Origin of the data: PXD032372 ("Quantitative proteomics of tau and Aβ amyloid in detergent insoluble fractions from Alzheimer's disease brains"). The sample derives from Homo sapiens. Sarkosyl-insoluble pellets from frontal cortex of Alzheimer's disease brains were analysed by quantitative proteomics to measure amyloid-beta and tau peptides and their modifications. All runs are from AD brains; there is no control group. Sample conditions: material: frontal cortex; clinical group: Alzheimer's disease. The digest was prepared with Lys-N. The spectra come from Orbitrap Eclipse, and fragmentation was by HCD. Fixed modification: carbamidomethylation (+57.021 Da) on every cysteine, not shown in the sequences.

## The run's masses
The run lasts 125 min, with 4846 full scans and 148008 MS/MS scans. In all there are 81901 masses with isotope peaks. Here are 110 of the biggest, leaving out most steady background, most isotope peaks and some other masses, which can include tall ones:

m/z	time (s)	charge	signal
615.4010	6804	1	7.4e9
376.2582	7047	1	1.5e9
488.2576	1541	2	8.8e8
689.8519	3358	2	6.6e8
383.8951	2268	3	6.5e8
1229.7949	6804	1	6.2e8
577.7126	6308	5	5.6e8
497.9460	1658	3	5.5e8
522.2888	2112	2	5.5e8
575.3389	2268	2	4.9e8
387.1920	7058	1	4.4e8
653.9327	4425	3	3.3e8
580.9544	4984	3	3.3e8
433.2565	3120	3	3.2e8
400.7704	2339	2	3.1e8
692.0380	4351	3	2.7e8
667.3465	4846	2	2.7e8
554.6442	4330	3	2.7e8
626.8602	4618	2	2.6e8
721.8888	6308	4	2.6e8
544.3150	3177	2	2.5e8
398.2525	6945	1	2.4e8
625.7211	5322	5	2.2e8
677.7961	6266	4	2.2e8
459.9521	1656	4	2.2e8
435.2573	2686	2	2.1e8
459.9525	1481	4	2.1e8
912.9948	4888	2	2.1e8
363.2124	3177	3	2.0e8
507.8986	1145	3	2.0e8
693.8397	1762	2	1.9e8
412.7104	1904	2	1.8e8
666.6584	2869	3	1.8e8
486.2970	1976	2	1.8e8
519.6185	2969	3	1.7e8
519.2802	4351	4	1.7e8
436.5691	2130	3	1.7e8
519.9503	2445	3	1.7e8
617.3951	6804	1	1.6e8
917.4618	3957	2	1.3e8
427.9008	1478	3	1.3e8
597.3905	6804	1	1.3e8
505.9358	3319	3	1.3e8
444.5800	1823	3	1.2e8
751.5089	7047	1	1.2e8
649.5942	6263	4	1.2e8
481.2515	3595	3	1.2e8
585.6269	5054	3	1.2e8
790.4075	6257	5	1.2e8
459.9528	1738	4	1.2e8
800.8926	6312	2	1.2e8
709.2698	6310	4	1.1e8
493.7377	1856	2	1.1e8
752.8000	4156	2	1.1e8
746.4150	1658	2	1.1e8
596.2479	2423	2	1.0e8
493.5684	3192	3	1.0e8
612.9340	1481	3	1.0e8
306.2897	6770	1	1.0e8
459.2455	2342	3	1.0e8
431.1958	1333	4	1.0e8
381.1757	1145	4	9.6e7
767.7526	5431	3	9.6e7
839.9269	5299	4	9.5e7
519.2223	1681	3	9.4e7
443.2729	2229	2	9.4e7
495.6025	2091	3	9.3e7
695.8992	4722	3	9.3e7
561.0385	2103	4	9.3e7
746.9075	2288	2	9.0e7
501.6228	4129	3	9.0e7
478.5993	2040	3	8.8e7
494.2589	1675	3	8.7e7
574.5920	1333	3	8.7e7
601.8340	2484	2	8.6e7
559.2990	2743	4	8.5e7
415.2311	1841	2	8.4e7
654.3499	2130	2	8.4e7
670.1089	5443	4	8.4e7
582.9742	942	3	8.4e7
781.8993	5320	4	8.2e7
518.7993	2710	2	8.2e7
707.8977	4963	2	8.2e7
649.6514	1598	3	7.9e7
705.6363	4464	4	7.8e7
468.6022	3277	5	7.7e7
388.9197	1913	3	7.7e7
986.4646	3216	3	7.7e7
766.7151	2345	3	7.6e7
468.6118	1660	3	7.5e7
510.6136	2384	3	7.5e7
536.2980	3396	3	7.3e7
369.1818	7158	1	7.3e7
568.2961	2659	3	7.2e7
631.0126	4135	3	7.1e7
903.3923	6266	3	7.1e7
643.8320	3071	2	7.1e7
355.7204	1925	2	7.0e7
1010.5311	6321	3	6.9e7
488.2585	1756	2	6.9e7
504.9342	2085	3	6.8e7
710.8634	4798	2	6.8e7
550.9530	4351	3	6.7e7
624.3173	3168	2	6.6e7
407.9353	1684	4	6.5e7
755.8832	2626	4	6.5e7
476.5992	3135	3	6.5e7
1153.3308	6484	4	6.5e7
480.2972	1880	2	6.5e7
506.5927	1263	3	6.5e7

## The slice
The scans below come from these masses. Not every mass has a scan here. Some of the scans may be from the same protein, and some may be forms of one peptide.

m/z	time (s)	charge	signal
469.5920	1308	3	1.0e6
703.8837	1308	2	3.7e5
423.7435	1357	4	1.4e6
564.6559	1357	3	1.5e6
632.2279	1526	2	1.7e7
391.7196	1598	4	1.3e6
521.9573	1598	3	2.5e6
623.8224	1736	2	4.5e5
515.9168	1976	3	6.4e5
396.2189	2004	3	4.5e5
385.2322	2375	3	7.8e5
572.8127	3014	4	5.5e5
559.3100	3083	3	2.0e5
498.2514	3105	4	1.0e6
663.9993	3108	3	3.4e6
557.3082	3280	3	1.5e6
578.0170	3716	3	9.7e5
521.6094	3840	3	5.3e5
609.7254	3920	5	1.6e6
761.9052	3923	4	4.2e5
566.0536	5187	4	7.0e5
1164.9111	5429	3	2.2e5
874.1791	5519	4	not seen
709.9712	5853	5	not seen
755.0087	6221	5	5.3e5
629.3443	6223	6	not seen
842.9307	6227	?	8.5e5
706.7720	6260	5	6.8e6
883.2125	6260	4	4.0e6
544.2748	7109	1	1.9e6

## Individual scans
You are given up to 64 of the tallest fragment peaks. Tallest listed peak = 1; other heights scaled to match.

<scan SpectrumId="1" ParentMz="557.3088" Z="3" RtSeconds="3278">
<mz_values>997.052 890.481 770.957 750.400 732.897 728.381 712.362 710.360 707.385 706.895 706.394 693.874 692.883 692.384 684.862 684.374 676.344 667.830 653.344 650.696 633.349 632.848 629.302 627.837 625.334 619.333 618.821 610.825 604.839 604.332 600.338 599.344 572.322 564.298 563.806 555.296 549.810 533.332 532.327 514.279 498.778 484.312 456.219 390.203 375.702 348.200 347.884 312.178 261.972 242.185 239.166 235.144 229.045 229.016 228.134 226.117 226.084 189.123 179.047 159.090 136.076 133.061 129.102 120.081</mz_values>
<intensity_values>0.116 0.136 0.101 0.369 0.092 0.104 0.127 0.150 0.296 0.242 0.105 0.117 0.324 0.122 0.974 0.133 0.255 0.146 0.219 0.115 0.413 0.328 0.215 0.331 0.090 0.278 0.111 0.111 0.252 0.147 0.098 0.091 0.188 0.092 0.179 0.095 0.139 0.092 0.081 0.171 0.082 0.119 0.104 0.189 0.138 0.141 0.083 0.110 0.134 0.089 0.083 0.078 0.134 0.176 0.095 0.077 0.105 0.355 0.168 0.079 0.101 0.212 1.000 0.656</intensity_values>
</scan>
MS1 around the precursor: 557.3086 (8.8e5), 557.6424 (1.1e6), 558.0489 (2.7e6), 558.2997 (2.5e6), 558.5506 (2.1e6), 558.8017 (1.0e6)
Assignment: KLLEDKNGEVQNLAV
Certainty: 0.99
From: Cullin-associated NEDD8-dissociated protein 1 (CAND1, Q86VP6)
Ion assignments: 189.12 = y2+ | 242.19 = b2+ | 484.31 = b4+ | 514.28 = b9++ | 555.30 = b10-NH3++ | 563.81 = b10++ | 599.34 = b5+ | 618.82 = b11-H2O++ | 619.33 = b11-NH3++ | 627.84 = b11++ | 676.34 = b12-NH3++ | 684.86 = b12++ | 732.90 = b13-NH3++

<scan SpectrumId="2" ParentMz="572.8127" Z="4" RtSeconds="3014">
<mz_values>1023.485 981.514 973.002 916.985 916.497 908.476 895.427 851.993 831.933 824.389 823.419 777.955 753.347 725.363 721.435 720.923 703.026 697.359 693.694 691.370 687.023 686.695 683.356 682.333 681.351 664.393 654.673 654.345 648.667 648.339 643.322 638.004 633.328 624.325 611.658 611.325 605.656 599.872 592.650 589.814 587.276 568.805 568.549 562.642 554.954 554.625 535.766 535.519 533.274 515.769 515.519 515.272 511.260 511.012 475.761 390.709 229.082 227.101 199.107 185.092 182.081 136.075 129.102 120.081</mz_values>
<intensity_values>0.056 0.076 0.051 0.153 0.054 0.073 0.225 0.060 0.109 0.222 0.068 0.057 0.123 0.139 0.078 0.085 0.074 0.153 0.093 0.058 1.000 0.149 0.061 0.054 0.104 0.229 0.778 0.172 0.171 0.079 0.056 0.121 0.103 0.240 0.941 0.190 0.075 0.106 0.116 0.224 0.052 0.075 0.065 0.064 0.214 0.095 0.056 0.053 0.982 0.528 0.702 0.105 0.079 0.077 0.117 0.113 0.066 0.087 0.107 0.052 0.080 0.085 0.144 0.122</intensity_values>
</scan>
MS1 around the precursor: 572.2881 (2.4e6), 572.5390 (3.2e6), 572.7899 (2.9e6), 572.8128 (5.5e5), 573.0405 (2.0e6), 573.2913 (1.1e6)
Assignment: KAEEEFNIEKGRLVQTQRL
Certainty: 0.90
From: V-type proton ATPase subunit E 1 (ATP6V1E1, P36543) (or a close relative)
Ion assignments: 120.08 = F immonium | 599.87 = y10++ | 664.39 = y11++ | 777.96 = y13++

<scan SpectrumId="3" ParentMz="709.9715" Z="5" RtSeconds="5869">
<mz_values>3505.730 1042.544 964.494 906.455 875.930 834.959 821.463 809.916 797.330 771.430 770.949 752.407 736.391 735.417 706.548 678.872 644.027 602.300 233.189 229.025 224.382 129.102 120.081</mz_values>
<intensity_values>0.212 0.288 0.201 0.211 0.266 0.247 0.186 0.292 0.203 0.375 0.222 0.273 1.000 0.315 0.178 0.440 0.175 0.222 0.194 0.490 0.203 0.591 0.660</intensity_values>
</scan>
Assignment: KVSNTLESRLDLIAQQMM[+15.9949]PEVRGALFGANANR
Certainty: 0.50
Close rivals: KVSNTLESRLDLIAQQM[+15.9949]MPEVRGALFGANANR (0.05)
Too few site-determining ions to place the modification firmly.
From: V-type proton ATPase subunit E 1 (ATP6V1E1, P36543), if the peptide is right
Ion assignments (top candidate): 120.08 = F immonium | 602.30 = y6+ | 678.87 = b12++ | 735.42 = b13++ | 736.39 = y14++ | 770.95 = b14++ | 809.92 = y15++ | 834.96 = b15++

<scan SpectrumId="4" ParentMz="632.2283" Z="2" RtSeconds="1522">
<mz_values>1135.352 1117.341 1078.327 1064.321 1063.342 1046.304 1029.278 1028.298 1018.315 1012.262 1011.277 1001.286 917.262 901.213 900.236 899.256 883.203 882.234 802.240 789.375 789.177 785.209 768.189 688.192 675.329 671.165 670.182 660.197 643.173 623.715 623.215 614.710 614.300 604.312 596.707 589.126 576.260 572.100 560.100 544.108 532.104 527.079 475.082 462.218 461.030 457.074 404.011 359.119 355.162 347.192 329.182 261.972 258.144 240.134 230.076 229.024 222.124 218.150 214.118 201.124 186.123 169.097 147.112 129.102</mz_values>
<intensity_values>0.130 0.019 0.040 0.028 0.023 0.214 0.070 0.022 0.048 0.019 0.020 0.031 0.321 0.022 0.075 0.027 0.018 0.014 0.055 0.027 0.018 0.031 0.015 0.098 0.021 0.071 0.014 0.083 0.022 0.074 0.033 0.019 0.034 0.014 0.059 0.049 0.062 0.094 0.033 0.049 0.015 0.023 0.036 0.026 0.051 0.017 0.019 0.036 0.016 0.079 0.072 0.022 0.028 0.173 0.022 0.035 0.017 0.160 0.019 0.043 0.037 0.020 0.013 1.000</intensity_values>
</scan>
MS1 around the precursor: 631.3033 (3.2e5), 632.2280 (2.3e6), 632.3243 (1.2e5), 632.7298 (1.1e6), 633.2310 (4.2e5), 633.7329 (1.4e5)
Assignment: unknown

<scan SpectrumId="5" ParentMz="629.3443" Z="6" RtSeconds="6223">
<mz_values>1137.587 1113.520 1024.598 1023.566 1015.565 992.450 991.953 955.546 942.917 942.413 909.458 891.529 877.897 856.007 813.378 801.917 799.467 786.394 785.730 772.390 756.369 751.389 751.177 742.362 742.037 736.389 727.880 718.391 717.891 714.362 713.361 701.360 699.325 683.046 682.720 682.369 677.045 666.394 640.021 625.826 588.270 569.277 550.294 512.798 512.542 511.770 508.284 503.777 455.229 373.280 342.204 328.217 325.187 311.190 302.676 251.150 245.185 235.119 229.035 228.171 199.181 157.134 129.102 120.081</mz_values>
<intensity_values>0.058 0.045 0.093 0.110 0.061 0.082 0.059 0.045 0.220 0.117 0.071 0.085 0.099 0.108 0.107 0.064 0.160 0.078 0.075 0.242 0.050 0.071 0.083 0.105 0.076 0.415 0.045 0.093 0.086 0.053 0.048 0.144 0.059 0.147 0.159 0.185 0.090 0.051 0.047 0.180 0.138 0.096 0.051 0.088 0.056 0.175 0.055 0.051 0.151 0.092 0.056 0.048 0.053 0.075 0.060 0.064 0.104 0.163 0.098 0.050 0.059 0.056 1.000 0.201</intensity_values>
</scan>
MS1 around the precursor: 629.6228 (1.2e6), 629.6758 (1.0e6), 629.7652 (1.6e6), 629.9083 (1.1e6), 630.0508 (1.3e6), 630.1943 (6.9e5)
Assignment: KIKVSNTLESRLDLIAQQMMPEVRGALFGANANR
Certainty: 0.60
From: V-type proton ATPase subunit E 1 (ATP6V1E1, P36543), if the peptide is right
Ion assignments: 120.08 = F immonium | 727.88 = y14-NH3++ | 736.39 = y14++ | 799.47 = b14++ | 801.92 = y15++ | 856.01 = b15++ | 891.53 = b16++ | 955.55 = b17++

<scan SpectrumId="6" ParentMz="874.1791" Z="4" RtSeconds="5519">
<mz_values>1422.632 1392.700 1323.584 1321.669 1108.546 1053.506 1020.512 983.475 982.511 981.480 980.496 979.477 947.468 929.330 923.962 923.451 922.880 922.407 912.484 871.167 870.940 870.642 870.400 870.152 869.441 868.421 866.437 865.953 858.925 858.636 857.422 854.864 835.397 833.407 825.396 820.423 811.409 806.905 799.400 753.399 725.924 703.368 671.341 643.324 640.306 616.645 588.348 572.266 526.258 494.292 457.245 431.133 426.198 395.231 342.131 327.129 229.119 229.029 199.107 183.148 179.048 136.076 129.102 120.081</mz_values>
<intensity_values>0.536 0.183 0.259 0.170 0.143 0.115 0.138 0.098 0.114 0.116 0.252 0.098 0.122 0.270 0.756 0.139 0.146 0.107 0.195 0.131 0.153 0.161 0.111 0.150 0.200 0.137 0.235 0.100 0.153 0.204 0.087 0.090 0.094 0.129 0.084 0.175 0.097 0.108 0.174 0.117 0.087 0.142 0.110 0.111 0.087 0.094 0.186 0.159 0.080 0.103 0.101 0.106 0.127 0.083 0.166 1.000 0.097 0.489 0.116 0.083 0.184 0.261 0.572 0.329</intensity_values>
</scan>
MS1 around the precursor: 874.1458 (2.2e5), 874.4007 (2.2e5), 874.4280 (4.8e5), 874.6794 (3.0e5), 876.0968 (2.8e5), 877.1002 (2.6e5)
Assignment: KNDVDVQIDQESYLPEDIAGGVEIYN[+0.9840]GDRKI
Certainty: 0.90
From: V-type proton ATPase subunit E 1 (ATP6V1E1, P36543)
Ion assignments: 136.08 = Y immonium | 342.13 = int. PED | 457.25 = b4+ | 572.27 = b5+ | 588.35 = y5+ | 671.34 = b6+ | 703.37 = y6+ | 753.40 = y14++ | 799.40 = b7+ | 866.44 = y7+ | 912.48 = b8+ | 923.96 = y17++ | 980.50 = y18++ | 1053.51 = y19-NH3++ | 1108.55 = y9+ | 1321.67 = y12+ | 1392.70 = y13+

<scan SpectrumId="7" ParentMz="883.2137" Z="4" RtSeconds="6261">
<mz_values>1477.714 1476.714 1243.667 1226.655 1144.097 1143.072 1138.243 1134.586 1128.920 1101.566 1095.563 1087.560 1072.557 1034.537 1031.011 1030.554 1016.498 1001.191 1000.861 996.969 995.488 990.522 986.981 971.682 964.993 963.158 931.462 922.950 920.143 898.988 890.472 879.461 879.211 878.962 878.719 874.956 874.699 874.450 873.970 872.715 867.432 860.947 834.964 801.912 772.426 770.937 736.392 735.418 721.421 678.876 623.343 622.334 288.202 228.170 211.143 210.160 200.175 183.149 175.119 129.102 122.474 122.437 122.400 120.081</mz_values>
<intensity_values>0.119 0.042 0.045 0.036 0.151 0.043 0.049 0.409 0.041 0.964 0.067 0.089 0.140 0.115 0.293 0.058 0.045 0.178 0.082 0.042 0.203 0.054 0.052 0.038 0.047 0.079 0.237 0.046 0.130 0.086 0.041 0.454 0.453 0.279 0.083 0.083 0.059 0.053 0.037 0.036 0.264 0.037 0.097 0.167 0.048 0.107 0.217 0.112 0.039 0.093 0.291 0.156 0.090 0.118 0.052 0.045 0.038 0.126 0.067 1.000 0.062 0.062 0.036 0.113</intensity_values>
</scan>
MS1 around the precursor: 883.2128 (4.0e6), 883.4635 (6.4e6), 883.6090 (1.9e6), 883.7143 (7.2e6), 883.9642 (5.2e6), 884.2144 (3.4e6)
Assignment: KVSNTLESRLDLIAQQMMPEVRGALFGANANR
Certainty: 0.99
From: V-type proton ATPase subunit E 1 (ATP6V1E1, P36543)
Ion assignments: 120.08 = F immonium | 175.12 = y1+ | 200.18 = a2+ | 210.16 = b2-H2O+ | 211.14 = b2-NH3+ | 228.17 = b2+ | 622.33 = b11++ | 623.34 = y12++ | 678.88 = b12++ | 735.42 = b13++ | 736.39 = y14++ | 770.94 = b14++ | 772.43 = b7+ | 801.91 = y15++ | 834.96 = b15++ | 867.43 = y16++ | 878.72 = precursor-H2O++++ | 878.96 = precursor-NH3++++ | 879.21 = precursor-NH3++++ iso1 | 879.46 = precursor-NH3++++ iso2 | 890.47 = b16-NH3++ | 898.99 = b16++ | 920.14 = y25+++ | 922.95 = y17-NH3++ | 931.46 = y17++ | 963.16 = y26+++ | 986.98 = y18-NH3++ | 990.52 = y10+ | 995.49 = y18++ | 1000.86 = y27+++ | 1001.19 = y27+++ iso1 | 1031.01 = y19++ | 1034.54 = y28+++ | 1072.56 = y29+++ | 1087.56 = y20++ | 1101.57 = y30+++ | 1134.59 = y31+++ | 1143.07 = b20++ | 1144.10 = y21++ | 1226.66 = b11-NH3+ | 1243.67 = b11+

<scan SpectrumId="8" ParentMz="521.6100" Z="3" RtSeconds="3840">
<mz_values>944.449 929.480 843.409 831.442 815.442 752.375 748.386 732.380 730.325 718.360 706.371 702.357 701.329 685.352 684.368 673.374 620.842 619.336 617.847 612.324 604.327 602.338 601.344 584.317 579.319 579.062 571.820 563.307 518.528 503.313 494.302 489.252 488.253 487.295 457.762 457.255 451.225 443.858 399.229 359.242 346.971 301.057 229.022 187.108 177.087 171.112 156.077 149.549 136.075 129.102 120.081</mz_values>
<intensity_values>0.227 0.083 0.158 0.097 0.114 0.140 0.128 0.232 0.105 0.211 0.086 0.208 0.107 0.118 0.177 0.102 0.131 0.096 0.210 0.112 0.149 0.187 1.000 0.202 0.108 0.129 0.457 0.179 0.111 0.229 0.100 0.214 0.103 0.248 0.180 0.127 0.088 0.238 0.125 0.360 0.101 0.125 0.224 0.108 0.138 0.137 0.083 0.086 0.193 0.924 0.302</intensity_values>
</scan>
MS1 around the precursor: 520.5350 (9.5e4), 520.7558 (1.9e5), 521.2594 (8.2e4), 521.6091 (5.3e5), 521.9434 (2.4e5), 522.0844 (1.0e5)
Assignment: KIQM[+15.9949]SNLMNQARL
Certainty: 0.75
Close rivals: KIQMSNLM[+15.9949]NQARL (0.15)
Too few site-determining ions to place the modification firmly.
From: V-type proton ATPase subunit E 1 (ATP6V1E1, P36543)
Ion assignments (top candidate): 359.24 = y3+ | 487.30 = y4+ | 584.32 = y5-NH3+ | 601.34 = y5+ | 701.33 = b6-NH3+ | 718.36 = b6+ | 732.38 = y6+ | 831.44 = b7+

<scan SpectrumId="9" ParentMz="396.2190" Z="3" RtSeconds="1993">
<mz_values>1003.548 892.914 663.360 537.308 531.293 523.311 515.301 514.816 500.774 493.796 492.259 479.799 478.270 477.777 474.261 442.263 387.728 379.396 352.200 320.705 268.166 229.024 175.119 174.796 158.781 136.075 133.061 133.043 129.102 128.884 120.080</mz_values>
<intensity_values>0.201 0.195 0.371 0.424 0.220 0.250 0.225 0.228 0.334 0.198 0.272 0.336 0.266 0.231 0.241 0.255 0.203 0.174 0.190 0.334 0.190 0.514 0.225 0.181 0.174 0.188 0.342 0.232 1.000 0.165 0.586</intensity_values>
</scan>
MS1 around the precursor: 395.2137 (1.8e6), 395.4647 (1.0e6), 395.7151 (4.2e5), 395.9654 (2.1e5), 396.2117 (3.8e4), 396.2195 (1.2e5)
Assignment: no confident match

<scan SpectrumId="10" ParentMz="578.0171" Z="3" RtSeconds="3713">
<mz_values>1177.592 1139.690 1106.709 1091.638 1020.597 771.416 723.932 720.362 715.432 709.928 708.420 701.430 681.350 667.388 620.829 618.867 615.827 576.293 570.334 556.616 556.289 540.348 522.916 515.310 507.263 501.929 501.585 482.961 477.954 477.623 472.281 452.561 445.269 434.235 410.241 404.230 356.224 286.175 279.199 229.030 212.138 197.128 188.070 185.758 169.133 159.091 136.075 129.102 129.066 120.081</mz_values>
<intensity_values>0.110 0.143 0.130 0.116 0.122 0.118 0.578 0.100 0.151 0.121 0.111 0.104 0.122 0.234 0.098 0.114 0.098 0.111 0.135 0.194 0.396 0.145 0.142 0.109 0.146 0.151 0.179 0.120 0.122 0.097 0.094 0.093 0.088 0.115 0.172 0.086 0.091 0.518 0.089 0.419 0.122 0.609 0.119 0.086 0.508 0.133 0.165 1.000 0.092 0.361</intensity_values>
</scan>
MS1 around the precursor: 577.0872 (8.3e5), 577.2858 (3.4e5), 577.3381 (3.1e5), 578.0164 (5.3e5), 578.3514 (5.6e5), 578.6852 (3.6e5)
Assignment: KIANILKDKDPPIPVA
Certainty: 0.90
From: Protein disulfide-isomerase A4 (PDIA4, P13667)
Ion assignments: 286.18 = y3+ | 410.24 = b4-NH3+ | 540.35 = b5+ | 570.33 = b10++ | 618.87 = b11++ | 667.39 = b12++ | 723.93 = b13++

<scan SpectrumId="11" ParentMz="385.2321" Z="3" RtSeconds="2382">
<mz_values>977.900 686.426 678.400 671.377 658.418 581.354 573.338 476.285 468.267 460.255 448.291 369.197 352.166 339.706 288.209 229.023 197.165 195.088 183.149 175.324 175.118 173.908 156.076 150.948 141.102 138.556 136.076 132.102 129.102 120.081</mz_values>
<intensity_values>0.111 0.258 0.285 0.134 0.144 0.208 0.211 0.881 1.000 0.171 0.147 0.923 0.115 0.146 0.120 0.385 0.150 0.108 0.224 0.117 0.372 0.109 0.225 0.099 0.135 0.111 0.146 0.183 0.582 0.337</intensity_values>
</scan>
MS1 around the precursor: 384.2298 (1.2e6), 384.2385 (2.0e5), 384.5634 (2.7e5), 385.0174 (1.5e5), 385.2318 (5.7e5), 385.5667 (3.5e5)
Assignment: KYALPLVGHR
Certainty: 0.99
From: Protein disulfide-isomerase A4 (PDIA4, P13667)
Ion assignments: 136.08 = Y immonium | 175.12 = y1+ | 195.09 = int. GH | 339.71 = y6++ | 352.17 = y3-NH3+ | 369.20 = y3+ | 448.29 = a4+ | 468.27 = y4+ | 476.29 = b4+ | 573.34 = b5+ | 581.35 = y5+ | 678.40 = y6+ | 686.43 = b6+

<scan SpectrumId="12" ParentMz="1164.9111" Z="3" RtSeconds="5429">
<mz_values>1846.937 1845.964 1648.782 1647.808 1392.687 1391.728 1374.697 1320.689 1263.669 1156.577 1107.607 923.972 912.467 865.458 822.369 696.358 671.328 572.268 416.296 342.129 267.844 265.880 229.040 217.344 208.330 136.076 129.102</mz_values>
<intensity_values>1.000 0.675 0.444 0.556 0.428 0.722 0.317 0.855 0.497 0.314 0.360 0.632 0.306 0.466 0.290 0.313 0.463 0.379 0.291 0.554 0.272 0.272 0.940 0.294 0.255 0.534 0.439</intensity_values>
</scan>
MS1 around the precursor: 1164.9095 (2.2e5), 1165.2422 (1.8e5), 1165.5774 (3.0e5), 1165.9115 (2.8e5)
Relative to scan 6, this peptide measures about 0.98 Da lighter. Shared peaks include scan 6's b5+, b6+ and b8+. Shifted by that mass: scan 6's y7+ to 865.46, y12+ to 1320.69, y13+ to 1391.73.
Assignment: KNDVDVQIDQESYLPEDIAGGVEIYNGDRKI
Certainty: 0.90
From: V-type proton ATPase subunit E 1 (ATP6V1E1, P36543)
Ion assignments: 136.08 = Y immonium | 342.13 = int. PED | 416.30 = y3+ | 572.27 = b5+ | 671.33 = b6+ | 696.36 = y13++ | 865.46 = y7+ | 912.47 = b8+ | 1263.67 = y11+ | 1320.69 = y12+ | 1374.70 = y13-NH3+ | 1391.73 = y13+ | 1647.81 = b14+ | 1845.96 = y17+

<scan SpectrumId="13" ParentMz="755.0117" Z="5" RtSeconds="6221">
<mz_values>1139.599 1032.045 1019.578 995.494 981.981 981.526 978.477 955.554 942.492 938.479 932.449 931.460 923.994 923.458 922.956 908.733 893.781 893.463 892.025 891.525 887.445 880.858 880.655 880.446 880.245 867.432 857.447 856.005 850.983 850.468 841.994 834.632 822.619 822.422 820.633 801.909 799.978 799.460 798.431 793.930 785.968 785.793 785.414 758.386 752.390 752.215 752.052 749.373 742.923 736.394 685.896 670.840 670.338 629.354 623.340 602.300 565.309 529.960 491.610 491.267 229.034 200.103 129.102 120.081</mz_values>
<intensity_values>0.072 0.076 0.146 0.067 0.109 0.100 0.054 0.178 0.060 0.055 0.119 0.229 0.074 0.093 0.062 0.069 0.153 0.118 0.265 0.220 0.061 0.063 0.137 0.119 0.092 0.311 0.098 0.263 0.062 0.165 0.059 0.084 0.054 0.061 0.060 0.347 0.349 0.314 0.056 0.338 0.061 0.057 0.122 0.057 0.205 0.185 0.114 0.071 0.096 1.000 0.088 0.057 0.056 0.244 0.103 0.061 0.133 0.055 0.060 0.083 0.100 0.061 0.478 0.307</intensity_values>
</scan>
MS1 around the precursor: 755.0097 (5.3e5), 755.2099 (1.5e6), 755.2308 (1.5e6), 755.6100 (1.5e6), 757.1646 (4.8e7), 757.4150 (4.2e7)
Against scan 7, this peptide measures about 241.20 Da heavier. Shared peaks include scan 7's y12++, y14++, y15++, y16++, y17++ and y18++. Shifted by that mass, divided by the ion's charge: that scan's b11++ to 742.92 (b13++ here), b12++ to 799.46 (b14++ here), b13++ to 856.01 (b15++ here), b14++ to 891.53 (b16++ here), b15++ to 955.55 (b17++ here).
Assignment: KIKVSNTLESRLDLIAQQMMPEVRGALFGANANR
Certainty: 0.90
From: V-type proton ATPase subunit E 1 (ATP6V1E1, P36543)
Ion assignments: 120.08 = F immonium | 200.10 = int. AQ | 491.27 = y14+++ | 602.30 = y6+ | 623.34 = y12++ | 736.39 = y14++ | 742.92 = b13++ | 749.37 = y7+ | 799.46 = b14++ | 801.91 = y15++ | 856.01 = b15++ | 867.43 = y16++ | 891.53 = b16++ | 892.03 = b16++ iso1 | 922.96 = y17-NH3++ | 923.46 = y17-NH3++ iso1 | 931.46 = y17++ | 955.55 = b17++ | 995.49 = y18++ | 1019.58 = b18++

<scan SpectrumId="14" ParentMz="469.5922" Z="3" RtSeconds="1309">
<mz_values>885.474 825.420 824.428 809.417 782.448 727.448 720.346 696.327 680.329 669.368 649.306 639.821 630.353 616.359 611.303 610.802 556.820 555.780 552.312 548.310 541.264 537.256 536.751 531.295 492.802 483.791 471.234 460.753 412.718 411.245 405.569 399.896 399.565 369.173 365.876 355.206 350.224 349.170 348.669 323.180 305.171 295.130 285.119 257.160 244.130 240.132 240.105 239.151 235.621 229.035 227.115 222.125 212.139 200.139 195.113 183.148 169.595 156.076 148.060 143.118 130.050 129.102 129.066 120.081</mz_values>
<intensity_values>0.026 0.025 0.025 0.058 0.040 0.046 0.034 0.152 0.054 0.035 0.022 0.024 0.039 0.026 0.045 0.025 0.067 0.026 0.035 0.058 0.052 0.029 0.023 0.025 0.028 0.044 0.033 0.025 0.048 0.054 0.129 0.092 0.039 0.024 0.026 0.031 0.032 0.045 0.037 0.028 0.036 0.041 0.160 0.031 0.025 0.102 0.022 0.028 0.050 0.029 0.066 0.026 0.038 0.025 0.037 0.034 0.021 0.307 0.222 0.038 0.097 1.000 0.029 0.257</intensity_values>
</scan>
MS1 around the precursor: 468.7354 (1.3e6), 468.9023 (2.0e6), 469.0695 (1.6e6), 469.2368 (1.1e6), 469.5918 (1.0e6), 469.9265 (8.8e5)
Assignment: KVKANSVKQEFE
Certainty: 0.90
From: Cullin-associated NEDD8-dissociated protein 1 (CAND1, Q86VP6)
Ion assignments: 120.08 = F immonium | 130.05 = y1-H2O+ | 148.06 = y1+ | 295.13 = y2+ | 483.79 = b9-NH3++ | 548.31 = b10-NH3++ | 556.82 = b10++ | 630.35 = b11++ | 680.33 = y5+ | 727.45 = b7+

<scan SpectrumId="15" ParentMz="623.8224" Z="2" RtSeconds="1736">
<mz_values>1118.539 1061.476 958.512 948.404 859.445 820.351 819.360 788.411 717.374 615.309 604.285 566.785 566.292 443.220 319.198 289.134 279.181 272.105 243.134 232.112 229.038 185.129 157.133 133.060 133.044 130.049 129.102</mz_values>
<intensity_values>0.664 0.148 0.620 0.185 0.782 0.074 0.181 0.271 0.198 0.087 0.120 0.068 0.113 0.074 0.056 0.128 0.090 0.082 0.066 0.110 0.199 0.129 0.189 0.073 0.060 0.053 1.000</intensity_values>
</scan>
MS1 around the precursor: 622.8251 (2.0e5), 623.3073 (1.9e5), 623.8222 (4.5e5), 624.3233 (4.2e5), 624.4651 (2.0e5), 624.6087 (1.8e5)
Assignment: KCVAALTRACP
Certainty: 0.99
From: Cullin-associated NEDD8-dissociated protein 1 (CAND1, Q86VP6)
Ion assignments: 133.04 = C(cam) immonium | 157.13 = int. AL-CO | 185.13 = int. AL | 272.11 = b2-NH3+ | 289.13 = b2+ | 566.29 = b10++ | 604.29 = y5+ | 615.31 = precursor-NH3++ | 717.37 = y6+ | 788.41 = y7+ | 859.45 = y8+ | 958.51 = y9+ | 1118.54 = y10+

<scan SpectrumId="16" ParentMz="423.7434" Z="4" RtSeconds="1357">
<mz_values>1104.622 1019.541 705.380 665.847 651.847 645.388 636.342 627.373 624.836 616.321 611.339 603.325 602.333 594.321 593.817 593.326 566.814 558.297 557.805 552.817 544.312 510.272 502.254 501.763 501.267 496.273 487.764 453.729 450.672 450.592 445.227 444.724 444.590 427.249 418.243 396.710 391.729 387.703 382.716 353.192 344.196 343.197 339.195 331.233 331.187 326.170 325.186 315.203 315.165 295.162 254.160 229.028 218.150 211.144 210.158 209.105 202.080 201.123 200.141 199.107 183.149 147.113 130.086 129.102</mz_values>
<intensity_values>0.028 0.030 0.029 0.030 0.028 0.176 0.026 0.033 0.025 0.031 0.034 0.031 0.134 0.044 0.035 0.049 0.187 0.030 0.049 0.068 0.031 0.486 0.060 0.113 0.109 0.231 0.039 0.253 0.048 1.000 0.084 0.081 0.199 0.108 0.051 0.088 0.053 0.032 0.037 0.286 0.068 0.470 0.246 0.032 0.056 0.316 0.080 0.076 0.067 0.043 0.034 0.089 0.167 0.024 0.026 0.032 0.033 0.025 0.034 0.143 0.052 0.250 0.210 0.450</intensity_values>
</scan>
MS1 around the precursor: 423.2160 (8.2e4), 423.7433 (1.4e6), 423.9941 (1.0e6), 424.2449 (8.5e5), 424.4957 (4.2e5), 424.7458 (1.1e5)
Assignment: KVDPRKDAHSNLLAK
Certainty: 0.99
From: Protein NipSnap homolog 2 (NIPSNAP2, O75323)
Ion assignments: 129.10 = y1-H2O+ | 130.09 = y1-NH3+ | 147.11 = y1+ | 201.12 = y2-NH3+ | 202.08 = int. SN | 209.11 = int. AH | 210.16 = b2-H2O+ | 211.14 = b2-NH3+ | 218.15 = y2+ | 254.16 = int. PR | 315.17 = int. KDA | 315.20 = a3+ | 325.19 = b3-H2O+ | 326.17 = b3-NH3+ | 331.23 = y3+ | 343.20 = b3+ | 391.73 = y7++ | 418.24 = y11+++ | 427.25 = y8++ | 450.59 = y12+++ | 645.39 = y6+ | 705.38 = int. PRKDAH

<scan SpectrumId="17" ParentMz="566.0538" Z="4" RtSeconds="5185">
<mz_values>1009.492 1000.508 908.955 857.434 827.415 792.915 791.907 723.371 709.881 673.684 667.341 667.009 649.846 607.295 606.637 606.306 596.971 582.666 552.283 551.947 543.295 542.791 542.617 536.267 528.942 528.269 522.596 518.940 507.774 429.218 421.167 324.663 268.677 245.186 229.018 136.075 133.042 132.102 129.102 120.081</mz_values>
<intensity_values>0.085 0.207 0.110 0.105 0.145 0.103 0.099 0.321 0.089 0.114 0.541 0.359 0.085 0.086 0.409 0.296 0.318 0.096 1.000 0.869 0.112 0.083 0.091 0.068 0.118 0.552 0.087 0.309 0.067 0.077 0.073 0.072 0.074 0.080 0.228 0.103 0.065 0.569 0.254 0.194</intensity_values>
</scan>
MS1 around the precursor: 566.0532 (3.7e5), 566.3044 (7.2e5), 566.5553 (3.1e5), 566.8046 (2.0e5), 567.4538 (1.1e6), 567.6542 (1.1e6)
Assignment: KEREENVKADVFHAYLSLL
Certainty: 0.99
From: Cullin-associated NEDD8-dissociated protein 1 (CAND1, Q86VP6)
Ion assignments: 120.08 = F immonium | 132.10 = y1+ | 136.08 = Y immonium | 245.19 = y2+ | 528.27 = b13+++ | 542.79 = b9++ | 543.30 = b4+ | 551.95 = b14+++ | 552.28 = b14+++ iso1 | 606.31 = b15+++ | 606.64 = b15+++ iso1 | 649.85 = b11++ | 723.37 = b12++ | 791.91 = b13++ | 827.42 = b14++ | 908.96 = b15++ | 1000.51 = b17-NH3++

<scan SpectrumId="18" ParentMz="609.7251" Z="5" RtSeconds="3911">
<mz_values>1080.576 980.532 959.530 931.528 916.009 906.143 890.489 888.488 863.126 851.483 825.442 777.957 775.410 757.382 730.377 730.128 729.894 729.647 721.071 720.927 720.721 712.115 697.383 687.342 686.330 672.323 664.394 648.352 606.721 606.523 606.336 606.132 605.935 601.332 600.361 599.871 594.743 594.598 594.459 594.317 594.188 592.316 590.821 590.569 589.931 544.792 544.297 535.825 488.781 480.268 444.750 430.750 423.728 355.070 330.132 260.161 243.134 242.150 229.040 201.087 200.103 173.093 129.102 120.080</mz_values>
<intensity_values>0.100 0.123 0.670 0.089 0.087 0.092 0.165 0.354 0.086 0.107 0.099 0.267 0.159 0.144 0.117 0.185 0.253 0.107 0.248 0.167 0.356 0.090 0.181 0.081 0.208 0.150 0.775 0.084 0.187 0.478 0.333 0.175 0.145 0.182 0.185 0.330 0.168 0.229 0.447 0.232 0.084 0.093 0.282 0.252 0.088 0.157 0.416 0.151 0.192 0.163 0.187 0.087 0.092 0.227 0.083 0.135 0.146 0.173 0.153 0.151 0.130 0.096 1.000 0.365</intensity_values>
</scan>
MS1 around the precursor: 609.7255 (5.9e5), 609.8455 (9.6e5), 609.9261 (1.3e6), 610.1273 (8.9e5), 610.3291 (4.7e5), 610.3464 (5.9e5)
Relative to scan 2, this peptide measures about 756.37 Da heavier. Shared peaks include scan 2's y10++, y11++ and y13++.
Assignment: KAEEIDAKAEEEFNIEKGRLVQTQRL
Certainty: 0.98
From: V-type proton ATPase subunit E 1 (ATP6V1E1, P36543) (or a close relative)
Ion assignments: 120.08 = F immonium | 330.13 = int. AEE | 535.83 = y9++ | 599.87 = y10++ | 606.13 = precursor-H2O^5 | 606.34 = precursor-H2O^5 iso1 | 664.39 = y11++ | 672.32 = b12++ | 686.33 = b6+ | 720.72 = y18+++ | 720.93 = y12++ | 757.38 = b7+ | 777.96 = y13++ | 825.44 = y21+++ | 851.48 = y14++ | 863.13 = y22+++ | 906.14 = y23+++ | 916.01 = y15++ | 980.53 = y16++ | 1080.58 = y18++

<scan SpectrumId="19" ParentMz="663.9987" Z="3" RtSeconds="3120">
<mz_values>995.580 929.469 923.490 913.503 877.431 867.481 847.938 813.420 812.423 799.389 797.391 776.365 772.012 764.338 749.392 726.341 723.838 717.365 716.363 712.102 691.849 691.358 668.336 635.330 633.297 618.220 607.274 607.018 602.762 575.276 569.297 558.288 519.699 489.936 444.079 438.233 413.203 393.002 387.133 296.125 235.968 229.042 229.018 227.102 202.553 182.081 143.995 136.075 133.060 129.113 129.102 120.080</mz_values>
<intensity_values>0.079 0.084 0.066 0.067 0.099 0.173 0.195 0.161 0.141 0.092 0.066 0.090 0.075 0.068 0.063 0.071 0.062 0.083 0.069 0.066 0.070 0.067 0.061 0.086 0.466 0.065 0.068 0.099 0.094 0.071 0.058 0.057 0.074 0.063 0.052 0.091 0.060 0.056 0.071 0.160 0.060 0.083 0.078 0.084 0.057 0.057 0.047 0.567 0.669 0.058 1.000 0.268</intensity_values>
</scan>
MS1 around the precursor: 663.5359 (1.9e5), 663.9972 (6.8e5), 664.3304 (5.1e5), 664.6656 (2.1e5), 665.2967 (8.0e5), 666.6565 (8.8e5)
Assignment: KLQFHNVKPECLEAYN
Certainty: 0.90
From: Protein NipSnap homolog 2 (NIPSNAP2, O75323)
Ion assignments: 120.08 = F immonium | 133.06 = y1+ | 136.08 = Y immonium | 296.13 = y2+ | 387.13 = int. PEC | 691.36 = b11++ | 812.42 = b13++ | 847.94 = b14++ | 867.48 = b7+ | 929.47 = b15++ | 995.58 = b8+

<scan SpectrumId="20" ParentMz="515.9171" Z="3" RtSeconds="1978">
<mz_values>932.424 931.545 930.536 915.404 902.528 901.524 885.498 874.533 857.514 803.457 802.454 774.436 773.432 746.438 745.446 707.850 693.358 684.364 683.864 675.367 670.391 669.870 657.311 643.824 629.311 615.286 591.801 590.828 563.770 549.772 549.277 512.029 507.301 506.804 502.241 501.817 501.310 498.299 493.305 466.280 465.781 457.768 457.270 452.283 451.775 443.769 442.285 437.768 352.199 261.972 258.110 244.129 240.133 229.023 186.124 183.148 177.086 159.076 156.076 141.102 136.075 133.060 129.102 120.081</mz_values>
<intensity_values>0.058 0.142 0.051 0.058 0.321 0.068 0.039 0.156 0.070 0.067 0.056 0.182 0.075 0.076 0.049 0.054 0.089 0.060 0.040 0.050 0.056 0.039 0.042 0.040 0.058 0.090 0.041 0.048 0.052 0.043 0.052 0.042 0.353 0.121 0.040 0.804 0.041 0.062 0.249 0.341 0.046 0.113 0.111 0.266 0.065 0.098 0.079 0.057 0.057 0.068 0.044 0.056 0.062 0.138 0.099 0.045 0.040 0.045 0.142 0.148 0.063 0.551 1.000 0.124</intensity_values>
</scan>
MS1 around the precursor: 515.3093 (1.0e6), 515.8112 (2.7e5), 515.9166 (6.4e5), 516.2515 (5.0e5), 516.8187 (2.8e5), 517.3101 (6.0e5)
Assignment: KDLDNAEEKADALN
Certainty: 0.90
From: Rab GTPase-activating protein 1 (RABGAP1, Q9Y3P9)
Ion assignments: 133.06 = y1+ | 244.13 = b2+ | 615.29 = b11++ | 915.40 = b8+

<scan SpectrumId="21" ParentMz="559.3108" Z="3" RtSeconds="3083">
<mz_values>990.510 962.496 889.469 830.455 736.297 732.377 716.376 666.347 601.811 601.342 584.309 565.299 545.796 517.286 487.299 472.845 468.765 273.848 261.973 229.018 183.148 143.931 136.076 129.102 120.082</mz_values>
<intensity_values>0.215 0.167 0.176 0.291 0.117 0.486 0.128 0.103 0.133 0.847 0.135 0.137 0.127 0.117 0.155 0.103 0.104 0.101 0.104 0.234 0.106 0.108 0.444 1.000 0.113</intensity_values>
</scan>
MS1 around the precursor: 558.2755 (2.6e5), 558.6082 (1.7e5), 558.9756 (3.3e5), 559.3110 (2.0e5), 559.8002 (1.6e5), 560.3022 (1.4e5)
Assignment: KKIQMSNLMNQARL as its M+1 isotope
Certainty: 0.90
From: V-type proton ATPase subunit E 1 (ATP6V1E1, P36543)
Ion assignments: 129.10 = b2++ | 487.30 = y4+ | 584.31 = y5-NH3+ | 601.34 = y5+ | 732.38 = y6+ | 830.46 = b7+

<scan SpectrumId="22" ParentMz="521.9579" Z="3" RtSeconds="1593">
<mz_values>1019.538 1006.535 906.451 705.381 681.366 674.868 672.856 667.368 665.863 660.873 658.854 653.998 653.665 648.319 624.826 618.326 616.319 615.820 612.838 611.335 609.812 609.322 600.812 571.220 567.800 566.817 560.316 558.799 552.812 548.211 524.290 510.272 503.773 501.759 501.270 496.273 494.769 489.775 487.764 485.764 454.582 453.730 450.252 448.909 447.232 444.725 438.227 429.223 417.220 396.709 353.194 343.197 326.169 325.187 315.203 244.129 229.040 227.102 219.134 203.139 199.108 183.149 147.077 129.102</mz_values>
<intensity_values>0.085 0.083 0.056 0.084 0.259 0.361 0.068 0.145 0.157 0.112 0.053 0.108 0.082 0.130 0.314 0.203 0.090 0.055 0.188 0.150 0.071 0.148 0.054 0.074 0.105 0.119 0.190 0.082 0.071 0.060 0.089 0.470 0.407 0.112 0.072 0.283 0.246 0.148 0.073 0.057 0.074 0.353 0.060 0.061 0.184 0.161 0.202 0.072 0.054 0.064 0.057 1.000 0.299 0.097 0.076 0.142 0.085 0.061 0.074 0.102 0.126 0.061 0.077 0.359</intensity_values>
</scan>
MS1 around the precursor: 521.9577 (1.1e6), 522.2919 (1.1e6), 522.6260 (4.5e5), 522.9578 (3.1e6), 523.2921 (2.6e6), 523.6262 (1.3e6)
Assignment: KVDPRKDAHSNLLA
Certainty: 0.85
From: Protein NipSnap homolog 2 (NIPSNAP2, O75323)
Ion assignments: 203.14 = y2+ | 315.20 = a3+ | 325.19 = b3-H2O+ | 326.17 = b3-NH3+ | 343.20 = b3+ | 524.29 = b9++ | 558.80 = b10-H2O++ | 567.80 = b10++ | 611.34 = y11++ | 615.82 = b11-H2O++ | 616.32 = b11-NH3++ | 624.83 = b11++ | 672.86 = b12-NH3++ | 681.37 = b12++ | 705.38 = int. PRKDAH

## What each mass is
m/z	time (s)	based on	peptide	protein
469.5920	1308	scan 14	KVKANSVKQEFE	CAND1
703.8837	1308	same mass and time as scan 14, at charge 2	KVKANSVKQEFE	CAND1
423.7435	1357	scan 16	KVDPRKDAHSNLLAK	NIPSNAP2
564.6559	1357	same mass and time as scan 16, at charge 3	KVDPRKDAHSNLLAK	NIPSNAP2
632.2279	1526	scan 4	unlabelled	-
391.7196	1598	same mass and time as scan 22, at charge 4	KVDPRKDAHSNLLA	NIPSNAP2
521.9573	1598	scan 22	KVDPRKDAHSNLLA	NIPSNAP2
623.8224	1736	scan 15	KCVAALTRACP	CAND1
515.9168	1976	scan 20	KDLDNAEEKADALN	RABGAP1
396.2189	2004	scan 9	unlabelled	-
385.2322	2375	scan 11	KYALPLVGHR	PDIA4
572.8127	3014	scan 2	KAEEEFNIEKGRLVQTQRL	ATP6V1E1 (or a close relative)
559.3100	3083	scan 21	KKIQMSNLMNQARL as its M+1 isotope	ATP6V1E1
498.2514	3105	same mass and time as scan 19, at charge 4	KLQFHNVKPECLEAYN	NIPSNAP2
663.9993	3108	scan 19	KLQFHNVKPECLEAYN	NIPSNAP2
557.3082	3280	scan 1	KLLEDKNGEVQNLAV	CAND1
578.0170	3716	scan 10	KIANILKDKDPPIPVA	PDIA4
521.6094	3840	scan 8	KIQM[+15.9949]SNLMNQARL (site uncertain)	ATP6V1E1
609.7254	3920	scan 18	KAEEIDAKAEEEFNIEKGRLVQTQRL	ATP6V1E1 (or a close relative)
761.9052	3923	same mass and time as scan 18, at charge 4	KAEEIDAKAEEEFNIEKGRLVQTQRL	ATP6V1E1 (or a close relative)
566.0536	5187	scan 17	KEREENVKADVFHAYLSLL	CAND1
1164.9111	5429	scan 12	KNDVDVQIDQESYLPEDIAGGVEIYNGDRKI	ATP6V1E1
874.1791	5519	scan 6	KNDVDVQIDQESYLPEDIAGGVEIYN[+0.9840]GDRKI	ATP6V1E1
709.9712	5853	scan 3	KVSNTLESRLDLIAQQMM[+15.9949]PEVRGALFGANANR (uncertain)	ATP6V1E1, if the peptide is right
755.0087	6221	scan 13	KIKVSNTLESRLDLIAQQMMPEVRGALFGANANR	ATP6V1E1
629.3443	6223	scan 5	KIKVSNTLESRLDLIAQQMMPEVRGALFGANANR (uncertain)	ATP6V1E1, if the peptide is right
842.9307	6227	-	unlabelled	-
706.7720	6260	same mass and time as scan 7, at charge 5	KVSNTLESRLDLIAQQMMPEVRGALFGANANR	ATP6V1E1
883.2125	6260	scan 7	KVSNTLESRLDLIAQQMMPEVRGALFGANANR	ATP6V1E1
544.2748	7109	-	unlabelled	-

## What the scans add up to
- Scans 1, 14, 15 and 17: 4 peptides of Cullin-associated NEDD8-dissociated protein 1 (CAND1, Q86VP6). These scans cover residues 55-69, 384-402, 801-811 and 1156-1167 of its 1230 residues.
- Scans 2, 6, 7, 8, 12, 13, 18 and 21: 7 peptides of V-type proton ATPase subunit E 1 (ATP6V1E1, P36543). These scans cover residues 26-51, 68-81 and 160-222 of its 226 residues. 2 of the peptides could also come from a close relative. Scans 3 and 5 may belong here too.
- Scans 10 and 11: 2 peptides of Protein disulfide-isomerase A4 (PDIA4, P13667). These scans cover residues 103-118 and 391-400 of its 645 residues.
- Scans 16, 19 and 22: 3 peptides of Protein NipSnap homolog 2 (NIPSNAP2, O75323). These scans cover residues 53-67 and 75-90 of its 286 residues.